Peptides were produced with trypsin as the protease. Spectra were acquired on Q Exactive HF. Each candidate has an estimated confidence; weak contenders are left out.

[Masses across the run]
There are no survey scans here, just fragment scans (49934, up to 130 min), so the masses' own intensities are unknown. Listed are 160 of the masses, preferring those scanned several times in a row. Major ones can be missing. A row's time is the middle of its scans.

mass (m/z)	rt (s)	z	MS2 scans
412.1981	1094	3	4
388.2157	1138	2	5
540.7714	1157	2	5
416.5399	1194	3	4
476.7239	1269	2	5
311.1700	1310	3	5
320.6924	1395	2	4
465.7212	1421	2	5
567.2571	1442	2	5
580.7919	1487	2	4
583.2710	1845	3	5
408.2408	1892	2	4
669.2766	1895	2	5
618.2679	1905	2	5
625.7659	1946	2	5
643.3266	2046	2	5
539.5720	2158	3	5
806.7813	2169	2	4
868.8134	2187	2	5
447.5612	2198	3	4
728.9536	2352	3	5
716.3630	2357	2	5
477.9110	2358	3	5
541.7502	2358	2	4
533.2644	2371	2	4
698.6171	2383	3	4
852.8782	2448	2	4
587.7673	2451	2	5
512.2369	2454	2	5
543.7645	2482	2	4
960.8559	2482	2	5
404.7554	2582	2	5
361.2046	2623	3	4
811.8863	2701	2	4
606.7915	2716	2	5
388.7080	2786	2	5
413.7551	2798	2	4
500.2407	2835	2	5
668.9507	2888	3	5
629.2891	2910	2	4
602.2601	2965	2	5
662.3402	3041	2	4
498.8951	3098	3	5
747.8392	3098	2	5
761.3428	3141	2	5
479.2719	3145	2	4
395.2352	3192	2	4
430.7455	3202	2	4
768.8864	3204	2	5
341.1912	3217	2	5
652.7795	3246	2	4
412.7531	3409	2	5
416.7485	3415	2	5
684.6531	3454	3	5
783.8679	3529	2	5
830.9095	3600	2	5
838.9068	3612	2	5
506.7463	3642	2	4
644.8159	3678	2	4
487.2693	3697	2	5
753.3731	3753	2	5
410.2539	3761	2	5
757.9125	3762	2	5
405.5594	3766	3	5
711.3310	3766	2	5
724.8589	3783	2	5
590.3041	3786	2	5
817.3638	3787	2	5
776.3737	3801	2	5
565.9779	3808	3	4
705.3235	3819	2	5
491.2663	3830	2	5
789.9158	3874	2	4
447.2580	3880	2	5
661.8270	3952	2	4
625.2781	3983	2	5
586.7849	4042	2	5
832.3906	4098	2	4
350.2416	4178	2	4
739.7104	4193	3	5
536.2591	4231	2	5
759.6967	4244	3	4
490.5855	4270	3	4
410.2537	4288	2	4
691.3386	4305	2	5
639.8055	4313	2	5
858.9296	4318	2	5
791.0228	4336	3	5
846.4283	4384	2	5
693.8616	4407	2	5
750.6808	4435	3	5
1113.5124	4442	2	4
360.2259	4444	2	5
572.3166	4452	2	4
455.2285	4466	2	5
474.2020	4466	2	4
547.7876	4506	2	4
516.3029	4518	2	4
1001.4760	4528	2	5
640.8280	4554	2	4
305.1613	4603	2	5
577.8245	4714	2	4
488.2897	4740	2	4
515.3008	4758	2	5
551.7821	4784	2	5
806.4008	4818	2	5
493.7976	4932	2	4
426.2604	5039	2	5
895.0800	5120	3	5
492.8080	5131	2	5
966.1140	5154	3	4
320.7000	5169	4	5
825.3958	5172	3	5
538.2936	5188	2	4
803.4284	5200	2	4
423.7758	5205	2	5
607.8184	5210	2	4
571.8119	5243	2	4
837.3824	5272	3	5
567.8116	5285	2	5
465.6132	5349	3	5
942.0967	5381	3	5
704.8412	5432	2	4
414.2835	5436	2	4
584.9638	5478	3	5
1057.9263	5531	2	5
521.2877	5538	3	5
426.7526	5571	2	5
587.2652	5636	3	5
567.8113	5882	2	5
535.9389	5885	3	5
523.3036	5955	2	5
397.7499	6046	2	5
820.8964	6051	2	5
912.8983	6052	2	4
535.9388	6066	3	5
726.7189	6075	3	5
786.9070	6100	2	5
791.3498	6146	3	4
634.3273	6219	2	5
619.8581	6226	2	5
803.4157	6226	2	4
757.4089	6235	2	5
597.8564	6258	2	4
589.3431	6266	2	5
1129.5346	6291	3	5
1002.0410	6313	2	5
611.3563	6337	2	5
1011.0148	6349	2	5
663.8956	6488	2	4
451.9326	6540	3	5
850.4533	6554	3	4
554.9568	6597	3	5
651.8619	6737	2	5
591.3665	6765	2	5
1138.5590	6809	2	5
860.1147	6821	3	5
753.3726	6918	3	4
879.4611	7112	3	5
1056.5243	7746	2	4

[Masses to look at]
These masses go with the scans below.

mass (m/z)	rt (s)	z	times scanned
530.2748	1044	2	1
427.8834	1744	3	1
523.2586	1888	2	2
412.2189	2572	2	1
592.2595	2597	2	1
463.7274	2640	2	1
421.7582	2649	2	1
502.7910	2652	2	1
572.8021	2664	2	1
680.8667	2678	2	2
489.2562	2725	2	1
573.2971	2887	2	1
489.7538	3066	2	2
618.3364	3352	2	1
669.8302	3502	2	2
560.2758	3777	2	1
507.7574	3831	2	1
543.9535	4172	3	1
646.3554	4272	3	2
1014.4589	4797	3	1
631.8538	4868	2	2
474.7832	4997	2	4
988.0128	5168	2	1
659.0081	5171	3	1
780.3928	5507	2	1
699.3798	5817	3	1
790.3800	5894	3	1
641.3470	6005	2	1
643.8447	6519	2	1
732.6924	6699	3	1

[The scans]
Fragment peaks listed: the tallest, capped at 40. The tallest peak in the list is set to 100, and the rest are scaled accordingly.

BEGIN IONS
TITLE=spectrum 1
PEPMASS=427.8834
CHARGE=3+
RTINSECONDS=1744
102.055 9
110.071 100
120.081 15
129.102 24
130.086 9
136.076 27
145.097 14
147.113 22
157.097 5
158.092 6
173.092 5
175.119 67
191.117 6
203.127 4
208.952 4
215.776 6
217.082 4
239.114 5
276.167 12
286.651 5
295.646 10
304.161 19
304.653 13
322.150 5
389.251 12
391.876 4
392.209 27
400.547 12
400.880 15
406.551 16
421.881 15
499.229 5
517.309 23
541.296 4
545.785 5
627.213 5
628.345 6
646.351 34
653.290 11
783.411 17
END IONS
Candidate: HTM(ox)IHEQITR - near certain
Assignments:
immonium E: 102.055
immonium H: 110.071
y1-NH3: 158.092
y1: 175.119
b2: 239.114
y2: 276.167
b3-CH4SO: 322.150
y3: 389.251
y6^2+: 392.209
precursor-CH4SO^3+: 406.551
precursor-H2O^3+: 421.881
b4: 499.229
y4: 517.309
y5-H2O: 628.345
y5: 646.351
y6: 783.411

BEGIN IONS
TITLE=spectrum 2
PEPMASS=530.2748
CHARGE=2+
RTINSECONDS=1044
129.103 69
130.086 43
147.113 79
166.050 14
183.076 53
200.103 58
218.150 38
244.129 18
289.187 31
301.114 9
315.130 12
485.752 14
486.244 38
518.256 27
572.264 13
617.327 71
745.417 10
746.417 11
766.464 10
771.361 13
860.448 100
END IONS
Candidate: AQDKVNDAAK - near certain
Assignments:
y1-H2O: 129.103
y1-NH3: 130.086
y1: 147.113
b2-NH3: 183.076
b2: 200.103
y2: 218.150
int(DK): 244.129
y3: 289.187
int(NDA): 301.114
b3: 315.130
y9-H2O^2+: 485.752
y9-NH3^2+: 486.244
y5: 518.256
y6: 617.327
y7: 745.417
b7: 771.361
y8: 860.448

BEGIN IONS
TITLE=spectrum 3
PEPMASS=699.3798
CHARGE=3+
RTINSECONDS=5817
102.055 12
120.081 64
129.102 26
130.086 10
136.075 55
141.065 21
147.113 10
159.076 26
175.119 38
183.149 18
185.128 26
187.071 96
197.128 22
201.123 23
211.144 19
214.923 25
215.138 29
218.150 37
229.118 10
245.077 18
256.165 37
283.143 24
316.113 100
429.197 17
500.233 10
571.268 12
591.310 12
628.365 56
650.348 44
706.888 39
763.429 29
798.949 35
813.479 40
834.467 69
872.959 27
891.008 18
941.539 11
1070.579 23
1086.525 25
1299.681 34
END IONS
Candidate: ADEIAALLTQEQGKPLAEAK - near certain
Assignments:
immonium E: 102.055
y1-H2O: 129.102
y1-NH3: 130.086
y1: 147.113
a2: 159.076
int(PL-CO): 183.149
int(IA): 185.128
b2: 187.071
int(LT-H2O): 197.128
y2-NH3: 201.123
int(PL): 211.144
int(LT): 215.138
y2: 218.150
int(DE): 245.077
int(IAA): 256.165
b3: 316.113
b4: 429.197
b5: 500.233
b6: 571.268
y11-NH3^2+: 591.310
y6: 628.365
y12^2+: 650.348
y13^2+: 706.888
y14^2+: 763.429
y15^2+: 798.949
y8: 813.479
y16^2+: 834.467
y17^2+: 891.008
y9: 941.539
y10: 1070.579
y12: 1299.681

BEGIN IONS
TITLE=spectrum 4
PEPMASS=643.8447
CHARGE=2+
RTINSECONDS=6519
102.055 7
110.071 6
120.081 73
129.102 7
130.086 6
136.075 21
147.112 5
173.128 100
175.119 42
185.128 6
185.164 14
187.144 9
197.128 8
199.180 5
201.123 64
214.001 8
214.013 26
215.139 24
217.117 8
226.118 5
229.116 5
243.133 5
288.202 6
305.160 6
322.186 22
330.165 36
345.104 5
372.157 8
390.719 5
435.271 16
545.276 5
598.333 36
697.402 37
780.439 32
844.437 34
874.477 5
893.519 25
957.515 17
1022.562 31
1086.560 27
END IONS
Candidate: SLEIM(ox)VYLFR - near certain
Assignments:
immonium E: 102.055
immonium F: 120.081
immonium Y: 136.075
a2: 173.128
y1: 175.119
b2: 201.123
int(LE-CO): 215.139
int(LE): 243.133
y2-NH3: 305.160
y2: 322.186
b3: 330.165
y3: 435.271
y4: 598.333
y5: 697.402
y6-CH4SO: 780.439
y6: 844.437
y7-CH4SO: 893.519
y7: 957.515
y8-CH4SO: 1022.562
y8: 1086.560

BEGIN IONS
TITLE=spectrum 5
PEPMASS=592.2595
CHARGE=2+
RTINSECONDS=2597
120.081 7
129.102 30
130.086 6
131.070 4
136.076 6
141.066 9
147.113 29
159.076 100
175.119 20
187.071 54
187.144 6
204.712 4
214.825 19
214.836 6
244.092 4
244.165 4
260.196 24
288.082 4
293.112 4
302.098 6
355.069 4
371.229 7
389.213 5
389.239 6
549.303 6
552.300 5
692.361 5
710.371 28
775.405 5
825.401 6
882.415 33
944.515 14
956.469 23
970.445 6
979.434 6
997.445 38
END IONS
Candidate: DADGDGTYELK - near certain
Assignments:
y1-H2O: 129.102
y1-NH3: 130.086
immonium Y: 136.076
y1: 147.113
a2: 159.076
b2: 187.071
int(ADG): 244.092
y2: 260.196
int(DGD): 288.082
int(YE): 293.112
b3: 302.098
y3-H2O: 371.229
y3: 389.239
y4: 552.300
y6-H2O: 692.361
y6: 710.371
y7: 825.401
y8: 882.415
y9-H2O: 979.434
y9: 997.445

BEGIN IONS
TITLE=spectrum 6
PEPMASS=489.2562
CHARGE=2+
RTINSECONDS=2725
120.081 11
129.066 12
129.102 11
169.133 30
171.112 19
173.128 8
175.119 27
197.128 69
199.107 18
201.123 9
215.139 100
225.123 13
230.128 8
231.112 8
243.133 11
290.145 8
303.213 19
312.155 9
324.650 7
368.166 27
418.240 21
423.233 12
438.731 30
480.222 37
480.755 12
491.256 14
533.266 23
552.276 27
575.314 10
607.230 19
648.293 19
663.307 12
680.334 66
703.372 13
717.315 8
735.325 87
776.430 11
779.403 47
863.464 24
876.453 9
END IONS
Candidate: TPVQETFR - near certain
Assignments:
immonium F: 120.081
a2: 171.112
y1: 175.119
b2: 199.107
y3: 423.233
y7^2+: 438.731
y4: 552.276
y5-NH3: 663.307
y5: 680.334
y6: 779.403
y7: 876.453

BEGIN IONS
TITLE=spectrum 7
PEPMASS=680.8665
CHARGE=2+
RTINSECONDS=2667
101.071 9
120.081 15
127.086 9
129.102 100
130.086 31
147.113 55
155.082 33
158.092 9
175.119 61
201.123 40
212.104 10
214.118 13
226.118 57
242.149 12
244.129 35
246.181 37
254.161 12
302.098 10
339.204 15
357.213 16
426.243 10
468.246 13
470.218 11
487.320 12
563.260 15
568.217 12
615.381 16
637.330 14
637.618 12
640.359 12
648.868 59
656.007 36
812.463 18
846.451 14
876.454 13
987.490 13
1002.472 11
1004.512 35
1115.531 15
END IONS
Candidate: DKLQNM(ox)GAQLVK - near certain
Assignments:
immonium Q: 101.071
y1-H2O: 129.102
y1-NH3: 130.086
y1: 147.113
b2-H2O: 226.118
int(LQ): 242.149
b2: 244.129
y2: 246.181
b3-H2O: 339.204
b3: 357.213
b4-NH3: 468.246
y4: 487.320
y6: 615.381
precursor-CH4SO^2+: 648.868
y8-CH4SO: 812.463
y8: 876.454
y9-NH3: 987.490
b9: 1002.472
y9: 1004.512
b10: 1115.531

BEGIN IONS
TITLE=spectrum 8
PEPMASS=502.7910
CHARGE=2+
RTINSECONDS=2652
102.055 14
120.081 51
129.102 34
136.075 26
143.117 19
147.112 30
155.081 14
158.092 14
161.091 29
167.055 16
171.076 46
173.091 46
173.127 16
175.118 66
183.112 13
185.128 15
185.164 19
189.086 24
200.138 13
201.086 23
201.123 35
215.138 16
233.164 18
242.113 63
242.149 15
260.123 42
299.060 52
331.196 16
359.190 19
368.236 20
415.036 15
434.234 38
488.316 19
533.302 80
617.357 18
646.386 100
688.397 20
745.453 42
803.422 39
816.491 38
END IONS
Candidate: TSAVIVSTAR - near certain
Assignments:
int(TA-H2O): 155.081
y1-NH3: 158.092
a2: 161.091
b2-H2O: 171.076
int(TA): 173.091
y1: 175.118
b2: 189.086
b3-H2O: 242.113
b3: 260.123
a4: 331.196
b4: 359.190
y4: 434.234
y5: 533.302
y6: 646.386
y7: 745.453
y8: 816.491

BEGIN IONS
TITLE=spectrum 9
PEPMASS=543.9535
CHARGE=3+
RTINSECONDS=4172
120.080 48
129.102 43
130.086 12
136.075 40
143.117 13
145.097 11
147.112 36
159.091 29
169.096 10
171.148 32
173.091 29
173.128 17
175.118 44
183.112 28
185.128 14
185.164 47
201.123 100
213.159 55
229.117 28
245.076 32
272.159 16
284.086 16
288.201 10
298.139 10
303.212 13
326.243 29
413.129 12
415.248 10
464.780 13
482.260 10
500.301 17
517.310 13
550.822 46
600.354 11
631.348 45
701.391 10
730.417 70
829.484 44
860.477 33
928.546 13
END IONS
Candidate: EGDEVTAVVVNVDRK - near certain
Assignments:
y1-H2O: 129.102
y1-NH3: 130.086
y1: 147.112
int(VTA): 272.159
b3-H2O: 284.086
y2: 303.212
b4-H2O: 413.129
y7^2+: 415.248
y8^2+: 464.780
y9^2+: 500.301
y4: 517.310
y10^2+: 550.822
y11^2+: 600.354
y5: 631.348
y6: 730.417
y7: 829.484
y8: 928.546

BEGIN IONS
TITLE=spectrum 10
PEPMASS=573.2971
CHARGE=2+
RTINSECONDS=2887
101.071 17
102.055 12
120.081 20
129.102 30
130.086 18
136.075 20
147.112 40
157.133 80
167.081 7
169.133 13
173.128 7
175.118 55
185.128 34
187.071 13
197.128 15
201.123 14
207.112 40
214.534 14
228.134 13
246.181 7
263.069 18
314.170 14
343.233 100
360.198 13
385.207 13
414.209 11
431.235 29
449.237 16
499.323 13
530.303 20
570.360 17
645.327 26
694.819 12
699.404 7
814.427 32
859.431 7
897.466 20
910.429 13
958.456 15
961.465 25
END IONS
Candidate: AIM(ox)DEAGVPVK - near certain
Assignments:
immonium E: 102.055
y1-H2O: 129.102
y1-NH3: 130.086
y1: 147.112
a2: 157.133
int(VP-CO): 169.133
b2: 185.128
int(VP): 197.128
int(AGV): 228.134
y2: 246.181
int(M(ox)D): 263.069
y3: 343.233
y5: 499.323
y6: 570.360
y7: 699.404
y8: 814.427
y9-CH4SO: 897.466
y9: 961.465

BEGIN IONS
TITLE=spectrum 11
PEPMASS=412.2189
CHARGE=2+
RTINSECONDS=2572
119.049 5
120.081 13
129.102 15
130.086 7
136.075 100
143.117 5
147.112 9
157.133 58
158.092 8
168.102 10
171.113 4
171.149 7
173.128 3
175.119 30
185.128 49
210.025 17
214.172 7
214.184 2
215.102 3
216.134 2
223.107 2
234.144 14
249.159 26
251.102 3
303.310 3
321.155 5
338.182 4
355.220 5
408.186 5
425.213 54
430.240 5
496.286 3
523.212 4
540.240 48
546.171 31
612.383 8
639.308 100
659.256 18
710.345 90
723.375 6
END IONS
Candidate: IAVDSYR - near certain
Assignments:
immonium Y: 136.075
int(AV-CO): 143.117
a2: 157.133
y1-NH3: 158.092
int(AV): 171.113
y1: 175.119
b2: 185.128
int(VD): 215.102
int(SY-CO): 223.107
int(SY): 251.102
y2-NH3: 321.155
y2: 338.182
y3-NH3: 408.186
y3: 425.213
y4-NH3: 523.212
y4: 540.240
y5: 639.308
y6: 710.345

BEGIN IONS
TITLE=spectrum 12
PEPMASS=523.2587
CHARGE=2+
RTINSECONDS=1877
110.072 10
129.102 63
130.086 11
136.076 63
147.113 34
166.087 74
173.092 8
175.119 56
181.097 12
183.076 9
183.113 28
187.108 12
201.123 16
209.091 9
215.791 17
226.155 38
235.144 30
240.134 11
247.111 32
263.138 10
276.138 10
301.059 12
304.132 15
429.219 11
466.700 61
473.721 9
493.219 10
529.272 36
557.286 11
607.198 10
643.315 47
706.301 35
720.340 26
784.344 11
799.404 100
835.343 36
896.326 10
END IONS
Candidate: VM(ox)GVNPQER - near certain
Assignments:
y1: 175.119
b2-CH4SO: 183.113
b3-CH4SO: 240.134
b2: 247.111
a3: 276.138
b3: 304.132
y8^2+: 473.721
y4: 529.272
y5: 643.315
y7: 799.404

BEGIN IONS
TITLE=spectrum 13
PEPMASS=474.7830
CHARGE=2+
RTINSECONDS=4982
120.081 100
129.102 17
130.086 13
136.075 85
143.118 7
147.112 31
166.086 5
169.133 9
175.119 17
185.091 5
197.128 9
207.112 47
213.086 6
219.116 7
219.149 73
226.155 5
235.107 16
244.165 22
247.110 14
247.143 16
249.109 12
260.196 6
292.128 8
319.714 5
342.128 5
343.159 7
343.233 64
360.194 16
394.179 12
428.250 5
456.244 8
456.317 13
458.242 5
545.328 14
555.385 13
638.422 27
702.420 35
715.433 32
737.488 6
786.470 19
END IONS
Candidate: FVM(ox)VLPVK - near certain
Assignments:
immonium F: 120.081
y1-H2O: 129.102
y1-NH3: 130.086
y1: 147.112
int(PV-CO): 169.133
int(PV): 197.128
int(VM(ox)-CO): 219.116
a2: 219.149
int(VM(ox)): 247.110
b2: 247.143
y3: 343.233
int(M(ox)VL): 360.194
b3: 394.179
y4: 456.317
y5: 555.385
y6-CH4SO: 638.422
y6: 702.420
y7-CH4SO: 737.488
Further peaks fit a co-eluting peptide: YAGIGDIIK, 2+, precursor 475.27. Ions: b2 235.107, y2 260.196, b3 292.128, y5 545.328, y7 715.433, y8 786.470

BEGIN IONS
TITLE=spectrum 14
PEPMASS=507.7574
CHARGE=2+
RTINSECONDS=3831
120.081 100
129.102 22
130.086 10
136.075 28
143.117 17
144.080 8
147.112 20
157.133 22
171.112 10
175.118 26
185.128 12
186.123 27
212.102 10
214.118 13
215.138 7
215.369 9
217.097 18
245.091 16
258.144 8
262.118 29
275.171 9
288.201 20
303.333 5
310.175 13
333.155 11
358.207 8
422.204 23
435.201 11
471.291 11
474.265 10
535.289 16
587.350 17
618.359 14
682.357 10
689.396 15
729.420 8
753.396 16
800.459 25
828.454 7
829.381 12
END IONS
Candidate: FNAFIM(ox)QK - near certain
Assignments:
immonium F: 120.081
y1-H2O: 129.102
y1-NH3: 130.086
y1: 147.112
b2-NH3: 245.091
y2-NH3: 258.144
b2: 262.118
y2: 275.171
b3: 333.155
y3-CH4SO: 358.207
y3: 422.204
y4-CH4SO: 471.291
y4: 535.289
y5-CH4SO: 618.359
y5: 682.357
y6-CH4SO: 689.396
y6: 753.396

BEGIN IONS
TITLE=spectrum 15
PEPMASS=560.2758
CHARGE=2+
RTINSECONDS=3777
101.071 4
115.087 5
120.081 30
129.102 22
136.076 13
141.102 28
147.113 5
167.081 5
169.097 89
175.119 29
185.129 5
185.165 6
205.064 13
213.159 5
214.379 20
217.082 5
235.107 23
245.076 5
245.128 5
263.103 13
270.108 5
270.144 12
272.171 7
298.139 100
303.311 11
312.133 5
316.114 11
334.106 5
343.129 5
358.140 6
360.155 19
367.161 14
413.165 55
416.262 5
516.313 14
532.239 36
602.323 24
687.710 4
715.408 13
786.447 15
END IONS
Candidate: M(ox)GEAIADALGR - very likely
Assignments:
y1: 175.119
b2: 205.064
b3-CH4SO: 270.108
b3: 334.106
y4: 416.262
y6: 602.323
y7: 715.408
y8: 786.447

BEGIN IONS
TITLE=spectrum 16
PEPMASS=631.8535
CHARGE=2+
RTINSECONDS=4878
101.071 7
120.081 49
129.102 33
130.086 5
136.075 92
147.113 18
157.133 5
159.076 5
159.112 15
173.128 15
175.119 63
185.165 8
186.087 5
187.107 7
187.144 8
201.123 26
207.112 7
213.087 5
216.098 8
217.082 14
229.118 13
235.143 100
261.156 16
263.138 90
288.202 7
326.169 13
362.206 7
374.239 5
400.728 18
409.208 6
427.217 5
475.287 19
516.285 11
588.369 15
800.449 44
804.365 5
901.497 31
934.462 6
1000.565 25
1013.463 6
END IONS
Candidate: VYVTPDITLNK - near certain
Assignments:
y1-H2O: 129.102
y1-NH3: 130.086
immonium Y: 136.075
y1: 147.113
int(VT-CO): 173.128
int(VT): 201.123
int(PD): 213.087
int(DI): 229.118
a2: 235.143
y2: 261.156
b2: 263.138
int(PDI): 326.169
b3: 362.206
y3: 374.239
y7^2+: 400.728
int(TPDI): 427.217
y4: 475.287
y5: 588.369
y7: 800.449
y8: 901.497
y9: 1000.565

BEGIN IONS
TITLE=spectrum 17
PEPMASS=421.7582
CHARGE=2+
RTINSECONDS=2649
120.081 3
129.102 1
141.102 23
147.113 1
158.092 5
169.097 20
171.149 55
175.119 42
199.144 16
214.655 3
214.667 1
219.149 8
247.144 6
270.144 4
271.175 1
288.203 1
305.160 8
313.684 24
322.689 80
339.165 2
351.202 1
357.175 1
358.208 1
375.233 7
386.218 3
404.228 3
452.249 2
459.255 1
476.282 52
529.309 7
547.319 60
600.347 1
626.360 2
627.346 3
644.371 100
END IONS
Candidate: VVPATSLR - near certain
Assignments:
int(PA-CO): 141.102
y1-NH3: 158.092
int(PA): 169.097
a2: 171.149
y1: 175.119
b2: 199.144
int(PAT): 270.144
y2-NH3: 271.175
y2: 288.203
y6-H2O^2+: 313.684
y6^2+: 322.689
int(PATS): 357.175
y3-NH3: 358.208
y3: 375.233
y4-NH3: 459.255
y4: 476.282
y5-H2O: 529.309
y5: 547.319
y6-H2O: 626.360
y6-NH3: 627.346
y6: 644.371

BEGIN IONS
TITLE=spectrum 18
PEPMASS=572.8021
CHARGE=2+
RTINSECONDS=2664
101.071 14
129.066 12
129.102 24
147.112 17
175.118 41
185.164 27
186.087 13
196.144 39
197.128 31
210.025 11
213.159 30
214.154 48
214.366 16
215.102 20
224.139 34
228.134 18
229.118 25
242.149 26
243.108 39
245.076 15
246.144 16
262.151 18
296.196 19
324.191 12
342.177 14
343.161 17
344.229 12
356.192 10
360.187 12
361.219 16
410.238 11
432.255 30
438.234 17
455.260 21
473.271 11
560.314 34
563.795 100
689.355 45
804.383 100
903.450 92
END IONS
Candidate: QLVDEQAVSR - near certain
Assignments:
a1: 101.071
y1: 175.118
int(LV-CO): 185.164
int(LV): 213.159
a2: 214.154
int(VD): 215.102
b2-H2O: 224.139
b2: 242.149
int(DE): 245.076
y2: 262.151
b3-NH3: 324.191
y3: 361.219
y4: 432.255
b4-H2O: 438.234
y5: 560.314
precursor-H2O^2+: 563.795
y6: 689.355
y7: 804.383
y8: 903.450

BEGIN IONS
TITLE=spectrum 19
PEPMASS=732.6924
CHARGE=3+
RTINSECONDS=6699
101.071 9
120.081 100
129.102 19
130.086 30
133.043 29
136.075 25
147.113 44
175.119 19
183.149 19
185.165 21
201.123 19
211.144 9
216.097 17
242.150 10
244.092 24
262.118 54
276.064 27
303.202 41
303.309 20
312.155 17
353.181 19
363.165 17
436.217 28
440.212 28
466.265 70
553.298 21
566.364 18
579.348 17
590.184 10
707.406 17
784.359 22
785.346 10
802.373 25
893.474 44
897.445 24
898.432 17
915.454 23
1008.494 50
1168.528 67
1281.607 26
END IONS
Candidate: FNTPVDQLLC(cam)DGEQIYGVK - near certain
Assignments:
immonium Q: 101.071
immonium F: 120.081
y1-H2O: 129.102
y1-NH3: 130.086
immonium C(cam): 133.043
immonium Y: 136.075
y1: 147.113
int(NT): 216.097
int(QL): 242.150
int(DQ): 244.092
b2: 262.118
int(C(cam)D): 276.064
y3: 303.202
int(PVD): 312.155
b3: 363.165
int(PVDQ): 440.212
y4: 466.265
int(PVDQL): 553.298
y5: 579.348
y6: 707.406
b7-H2O: 784.359
b7-NH3: 785.346
b7: 802.373
y8: 893.474
b8-H2O: 897.445
b8-NH3: 898.432
b8: 915.454
y9: 1008.494
y10: 1168.528
y11: 1281.607

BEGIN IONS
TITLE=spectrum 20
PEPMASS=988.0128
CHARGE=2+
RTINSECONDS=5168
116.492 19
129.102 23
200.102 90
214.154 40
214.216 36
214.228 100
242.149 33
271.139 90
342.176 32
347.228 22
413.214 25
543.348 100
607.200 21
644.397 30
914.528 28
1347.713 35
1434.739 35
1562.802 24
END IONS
Candidate: AQAAAQSGAFDAEITPVTVK - very likely
Assignments:
y1-H2O: 129.102
b2: 200.102
b3: 271.139
b4: 342.176
y3: 347.228
b5: 413.214
y5: 543.348
y6: 644.397
y13: 1347.713
y14: 1434.739
y15: 1562.802

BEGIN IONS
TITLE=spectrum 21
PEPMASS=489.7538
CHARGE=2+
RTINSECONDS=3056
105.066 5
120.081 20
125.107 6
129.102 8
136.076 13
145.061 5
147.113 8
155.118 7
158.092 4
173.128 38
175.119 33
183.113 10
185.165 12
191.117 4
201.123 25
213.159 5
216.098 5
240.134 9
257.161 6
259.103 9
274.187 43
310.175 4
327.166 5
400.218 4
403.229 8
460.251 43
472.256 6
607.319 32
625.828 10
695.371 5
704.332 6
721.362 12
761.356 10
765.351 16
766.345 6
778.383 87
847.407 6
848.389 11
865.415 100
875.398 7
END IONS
Candidate: LSGNFGEVR - near certain
Assignments:
immonium F: 120.081
int(SG): 145.061
y1-NH3: 158.092
a2: 173.128
y1: 175.119
b2-H2O: 183.113
b2: 201.123
b3-H2O: 240.134
y2-NH3: 257.161
int(SGN): 259.103
y2: 274.187
y3: 403.229
y4: 460.251
y5: 607.319
y6-NH3: 704.332
y6: 721.362
y7-NH3: 761.356
y7: 778.383
y8-H2O: 847.407
y8-NH3: 848.389
y8: 865.415

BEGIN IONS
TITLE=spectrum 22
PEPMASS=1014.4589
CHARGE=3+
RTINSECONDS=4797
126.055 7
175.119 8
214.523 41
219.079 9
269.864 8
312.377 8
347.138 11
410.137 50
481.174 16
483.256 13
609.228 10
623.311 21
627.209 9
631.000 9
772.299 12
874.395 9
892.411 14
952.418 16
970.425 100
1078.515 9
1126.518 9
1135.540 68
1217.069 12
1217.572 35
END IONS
Candidate: DFM(ox)AQYPATNVEVAGHTDSVGPDAYNQK - very likely
Assignments:
int(M(ox)A): 219.079
int(M(ox)AQ): 347.138
b3: 410.137
b4: 481.174
int(PATNV): 483.256
b5: 609.228
y5: 623.311
b6: 772.299
b16^2+: 874.395
y8: 892.411
y10: 1078.515
y22-H2O^2+: 1126.518
y22^2+: 1135.540
y23^2+: 1217.069
y23^2+ isotope: 1217.572

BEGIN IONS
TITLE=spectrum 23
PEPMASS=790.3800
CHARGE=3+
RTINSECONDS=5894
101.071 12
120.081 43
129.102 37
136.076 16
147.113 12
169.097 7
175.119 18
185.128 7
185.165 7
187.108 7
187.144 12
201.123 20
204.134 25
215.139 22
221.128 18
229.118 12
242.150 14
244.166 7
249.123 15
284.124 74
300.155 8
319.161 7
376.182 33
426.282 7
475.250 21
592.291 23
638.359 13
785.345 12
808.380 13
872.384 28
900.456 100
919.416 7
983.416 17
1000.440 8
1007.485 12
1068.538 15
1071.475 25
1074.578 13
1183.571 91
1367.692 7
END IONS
Candidate: GVIRPDFDPADIAQSYM(ox)VGDGK selected as M+2 - near certain
Assignments:
immonium Q: 101.071
immonium F: 120.081
a2: 129.102
immonium Y: 136.076
y1: 147.113
int(PA): 169.097
int(IA): 185.128
y2-NH3: 187.108
int(DI-CO): 201.123
y2: 204.134
int(DI): 229.118
int(DPA): 284.124
int(ADI): 300.155
y3: 319.161
y4: 376.182
b4: 426.282
y5: 475.250
b11^2+: 592.291
b6: 638.359
y7: 785.345
y8-CH4SO: 808.380
y8: 872.384
b8: 900.456
y9-NH3: 983.416
y9: 1000.440
b10: 1068.538
y10: 1071.475
b11: 1183.571
b13: 1367.692

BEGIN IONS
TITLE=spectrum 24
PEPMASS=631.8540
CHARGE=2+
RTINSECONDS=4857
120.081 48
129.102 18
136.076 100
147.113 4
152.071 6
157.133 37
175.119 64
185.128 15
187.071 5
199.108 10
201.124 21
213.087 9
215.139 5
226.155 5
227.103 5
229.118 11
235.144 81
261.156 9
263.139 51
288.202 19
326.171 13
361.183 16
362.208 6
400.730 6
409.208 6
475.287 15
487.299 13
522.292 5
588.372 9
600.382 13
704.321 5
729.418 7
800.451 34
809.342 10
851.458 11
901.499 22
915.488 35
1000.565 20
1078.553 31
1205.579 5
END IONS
Same precursor as scan 16 and at about the same time. Recurring here: that scan's y1, y2, y4, y5, y7, y7^2+, y8 and y9.
Candidate: VYVTPDITLNK - near certain
Assignments:
y1-H2O: 129.102
immonium Y: 136.076
y1: 147.113
int(TP): 199.108
int(VT): 201.124
int(PD): 213.087
int(IT): 215.139
int(DI): 229.118
a2: 235.144
y2: 261.156
b2: 263.139
int(PDI): 326.171
b3: 362.208
y7^2+: 400.730
y4: 475.287
y5: 588.372
y7: 800.451
y8: 901.499
y9: 1000.565

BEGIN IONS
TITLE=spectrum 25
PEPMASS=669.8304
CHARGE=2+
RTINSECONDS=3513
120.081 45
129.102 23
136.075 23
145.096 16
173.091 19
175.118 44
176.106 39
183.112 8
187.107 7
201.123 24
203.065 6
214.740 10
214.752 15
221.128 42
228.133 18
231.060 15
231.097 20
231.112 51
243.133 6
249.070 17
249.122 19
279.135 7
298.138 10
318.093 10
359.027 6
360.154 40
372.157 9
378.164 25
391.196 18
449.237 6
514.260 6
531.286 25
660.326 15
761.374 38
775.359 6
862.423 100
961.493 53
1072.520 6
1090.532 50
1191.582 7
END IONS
Candidate: FTEVTTEQLDR - near certain
Assignments:
immonium F: 120.081
y1: 175.118
int(VT-H2O): 183.112
int(VT): 201.123
a2: 221.128
int(TE): 231.097
b2-H2O: 231.112
b2: 249.122
b3-H2O: 360.154
b3: 378.164
y4-NH3: 514.260
y4: 531.286
y5: 660.326
y6: 761.374
y7: 862.423
y8: 961.493
y9-H2O: 1072.520
y9: 1090.532
y10: 1191.582

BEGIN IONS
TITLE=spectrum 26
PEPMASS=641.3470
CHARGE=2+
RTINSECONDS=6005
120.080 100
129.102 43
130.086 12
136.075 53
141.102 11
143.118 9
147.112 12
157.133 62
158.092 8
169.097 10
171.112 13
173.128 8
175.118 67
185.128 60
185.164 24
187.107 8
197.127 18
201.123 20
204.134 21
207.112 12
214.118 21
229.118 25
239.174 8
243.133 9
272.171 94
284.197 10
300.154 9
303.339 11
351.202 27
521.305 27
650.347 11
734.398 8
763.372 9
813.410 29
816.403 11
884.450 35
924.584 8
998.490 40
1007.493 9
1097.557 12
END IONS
Candidate: ALVNAYEGLFGK - near certain
Assignments:
immonium F: 120.080
y1-H2O: 129.102
y1-NH3: 130.086
immonium Y: 136.075
int(GL-CO): 143.118
y1: 147.112
a2: 157.133
int(GL): 171.112
b2: 185.128
y2-NH3: 187.107
y2: 204.134
int(VN): 214.118
b3: 284.197
int(EGL): 300.154
y3: 351.202
y5: 521.305
y6: 650.347
y7: 813.410
y8: 884.450
y9: 998.490
y10: 1097.557

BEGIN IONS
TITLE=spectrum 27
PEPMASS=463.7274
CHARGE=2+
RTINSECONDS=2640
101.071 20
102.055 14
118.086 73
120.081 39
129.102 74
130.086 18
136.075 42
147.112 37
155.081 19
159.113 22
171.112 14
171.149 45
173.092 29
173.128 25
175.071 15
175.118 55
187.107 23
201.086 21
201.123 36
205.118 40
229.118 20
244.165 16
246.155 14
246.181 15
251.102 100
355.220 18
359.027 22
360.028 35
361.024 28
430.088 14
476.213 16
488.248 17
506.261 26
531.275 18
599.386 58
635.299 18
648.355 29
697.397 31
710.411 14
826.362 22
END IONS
Candidate: DYKVESSV - very likely
Assignments:
immonium E: 102.055
y1: 118.086
immonium Y: 136.075
y2-H2O: 187.107
y2: 205.118
a2: 251.102
b4-H2O: 488.248
b4: 506.261
b5: 635.299
y6: 648.355

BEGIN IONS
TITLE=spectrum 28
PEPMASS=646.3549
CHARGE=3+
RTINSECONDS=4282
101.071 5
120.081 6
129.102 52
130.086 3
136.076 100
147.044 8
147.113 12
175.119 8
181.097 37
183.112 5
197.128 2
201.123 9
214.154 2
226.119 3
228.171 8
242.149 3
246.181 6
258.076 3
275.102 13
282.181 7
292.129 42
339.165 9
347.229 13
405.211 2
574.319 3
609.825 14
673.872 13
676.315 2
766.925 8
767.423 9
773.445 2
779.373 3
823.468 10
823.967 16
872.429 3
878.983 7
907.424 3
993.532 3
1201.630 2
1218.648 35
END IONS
Candidate: YQISVKPQGYQQAVTVK - near certain
Assignments:
immonium Q: 101.071
y1-H2O: 129.102
y1-NH3: 130.086
immonium Y: 136.076
y1: 147.113
int(IS-H2O): 183.112
int(IS): 201.123
int(QI-CO): 214.154
int(PQ): 226.119
y2-H2O: 228.171
int(QI): 242.149
y2: 246.181
b2-NH3: 275.102
b2: 292.129
y3: 347.229
b3: 405.211
y11^2+: 609.825
y12^2+: 673.872
y14^2+: 766.925
y14^2+ isotope: 767.423
y7: 773.445
y15^2+: 823.468
y15^2+ isotope: 823.967
y16-NH3^2+: 878.983
y9: 993.532
y11-NH3: 1201.630
y11: 1218.648

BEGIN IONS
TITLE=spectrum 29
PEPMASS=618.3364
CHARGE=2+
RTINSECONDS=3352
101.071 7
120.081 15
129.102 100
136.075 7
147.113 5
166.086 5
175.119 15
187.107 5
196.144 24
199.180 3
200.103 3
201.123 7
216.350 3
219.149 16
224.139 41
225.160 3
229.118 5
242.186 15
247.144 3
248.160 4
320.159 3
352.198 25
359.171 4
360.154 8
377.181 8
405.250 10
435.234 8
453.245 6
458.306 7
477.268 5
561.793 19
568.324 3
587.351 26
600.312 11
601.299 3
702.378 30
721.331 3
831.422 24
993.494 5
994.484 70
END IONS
Candidate: unidentified

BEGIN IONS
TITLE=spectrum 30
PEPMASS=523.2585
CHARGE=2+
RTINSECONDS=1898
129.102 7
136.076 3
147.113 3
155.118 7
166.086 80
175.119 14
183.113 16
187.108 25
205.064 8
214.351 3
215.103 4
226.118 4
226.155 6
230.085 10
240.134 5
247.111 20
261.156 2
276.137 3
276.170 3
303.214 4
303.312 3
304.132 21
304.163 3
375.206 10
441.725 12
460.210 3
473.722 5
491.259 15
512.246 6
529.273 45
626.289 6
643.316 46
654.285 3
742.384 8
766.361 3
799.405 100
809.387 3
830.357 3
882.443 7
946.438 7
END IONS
Same precursor as scan 12 and at about the same time. The peaks in common include that scan's b2, b3, y1, y4, y5, y7 and y8^2+.
Candidate: VM(ox)GVNPQER - near certain
Assignments:
y1: 175.119
b2-CH4SO: 183.113
int(M(ox)G): 205.064
int(PQ): 226.118
b3-CH4SO: 240.134
b2: 247.111
a3: 276.137
b3: 304.132
y2: 304.163
y8-CH4SO^2+: 441.725
y8^2+: 473.722
precursor-CH4SO^2+: 491.259
y4-NH3: 512.246
y4: 529.273
y5-NH3: 626.289
y5: 643.316
y6: 742.384
y7: 799.405
y8-CH4SO: 882.443
y8: 946.438

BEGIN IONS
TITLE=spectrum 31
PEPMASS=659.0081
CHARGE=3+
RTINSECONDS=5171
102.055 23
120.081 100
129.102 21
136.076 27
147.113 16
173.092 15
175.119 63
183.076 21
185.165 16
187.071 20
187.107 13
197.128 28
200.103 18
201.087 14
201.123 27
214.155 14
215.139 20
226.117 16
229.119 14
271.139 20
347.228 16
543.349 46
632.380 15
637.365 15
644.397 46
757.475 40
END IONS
Same neutral mass as scan 20, at another charge and at about the same time. Shared peaks include scan 20's b2, b3, y3, y5 and y6.
Candidate: AQAAAQSGAFDAEITPVTVK - very likely
Assignments:
immonium E: 102.055
immonium F: 120.081
y1-H2O: 129.102
y1: 147.113
int(AE-CO): 173.092
b2-NH3: 183.076
int(DA): 187.071
int(PV): 197.128
b2: 200.103
int(AE): 201.087
int(VT): 201.123
y4-NH3^2+: 215.139
b3: 271.139
y3: 347.228
y5: 543.349
y6: 644.397
y7: 757.475

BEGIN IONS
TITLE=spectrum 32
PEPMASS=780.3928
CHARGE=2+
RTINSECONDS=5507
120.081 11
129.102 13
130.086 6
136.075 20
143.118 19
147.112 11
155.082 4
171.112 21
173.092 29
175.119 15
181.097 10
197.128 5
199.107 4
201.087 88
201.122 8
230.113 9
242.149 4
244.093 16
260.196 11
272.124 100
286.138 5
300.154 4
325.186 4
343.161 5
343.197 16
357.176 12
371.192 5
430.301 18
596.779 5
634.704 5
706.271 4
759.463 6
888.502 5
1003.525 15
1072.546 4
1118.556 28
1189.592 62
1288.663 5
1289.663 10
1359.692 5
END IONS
Candidate: AEAVADDETLDGLIK - near certain
Assignments:
y1-H2O: 129.102
y1-NH3: 130.086
int(AV-CO): 143.118
y1: 147.112
int(AV): 171.112
a2: 173.092
b2: 201.087
int(AVA): 242.149
y2: 260.196
b3: 272.124
int(VAD): 286.138
int(EAV): 300.154
a4: 343.197
int(AVAD): 357.176
b4: 371.192
y4: 430.301
y7: 759.463
y8: 888.502
y9: 1003.525
y10: 1118.556
y11: 1189.592
y12: 1288.663
y13: 1359.692

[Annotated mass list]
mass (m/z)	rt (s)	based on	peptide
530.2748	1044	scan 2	AQDKVNDAAK
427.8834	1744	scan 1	HTM(ox)IHEQITR
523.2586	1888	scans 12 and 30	VM(ox)GVNPQER
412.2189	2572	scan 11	IAVDSYR
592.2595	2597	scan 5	DADGDGTYELK
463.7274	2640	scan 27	DYKVESSV
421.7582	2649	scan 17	VVPATSLR
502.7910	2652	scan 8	TSAVIVSTAR
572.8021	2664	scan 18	QLVDEQAVSR
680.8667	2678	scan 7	DKLQNM(ox)GAQLVK
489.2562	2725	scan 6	TPVQETFR
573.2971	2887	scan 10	AIM(ox)DEAGVPVK
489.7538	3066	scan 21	LSGNFGEVR
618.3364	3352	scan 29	no label
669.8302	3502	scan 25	FTEVTTEQLDR
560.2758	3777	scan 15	M(ox)GEAIADALGR
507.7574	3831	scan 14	FNAFIM(ox)QK
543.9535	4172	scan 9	EGDEVTAVVVNVDRK
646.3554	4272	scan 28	YQISVKPQGYQQAVTVK
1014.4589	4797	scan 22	DFM(ox)AQYPATNVEVAGHTDSVGPDAYNQK
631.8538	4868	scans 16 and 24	VYVTPDITLNK
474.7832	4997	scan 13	FVM(ox)VLPVK
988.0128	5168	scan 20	AQAAAQSGAFDAEITPVTVK
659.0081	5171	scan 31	AQAAAQSGAFDAEITPVTVK
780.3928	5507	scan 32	AEAVADDETLDGLIK
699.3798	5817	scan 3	ADEIAALLTQEQGKPLAEAK
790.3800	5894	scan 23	GVIRPDFDPADIAQSYM(ox)VGDGK selected as M+2
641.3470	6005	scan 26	ALVNAYEGLFGK
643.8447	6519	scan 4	SLEIM(ox)VYLFR
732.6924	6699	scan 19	FNTPVDQLLC(cam)DGEQIYGVK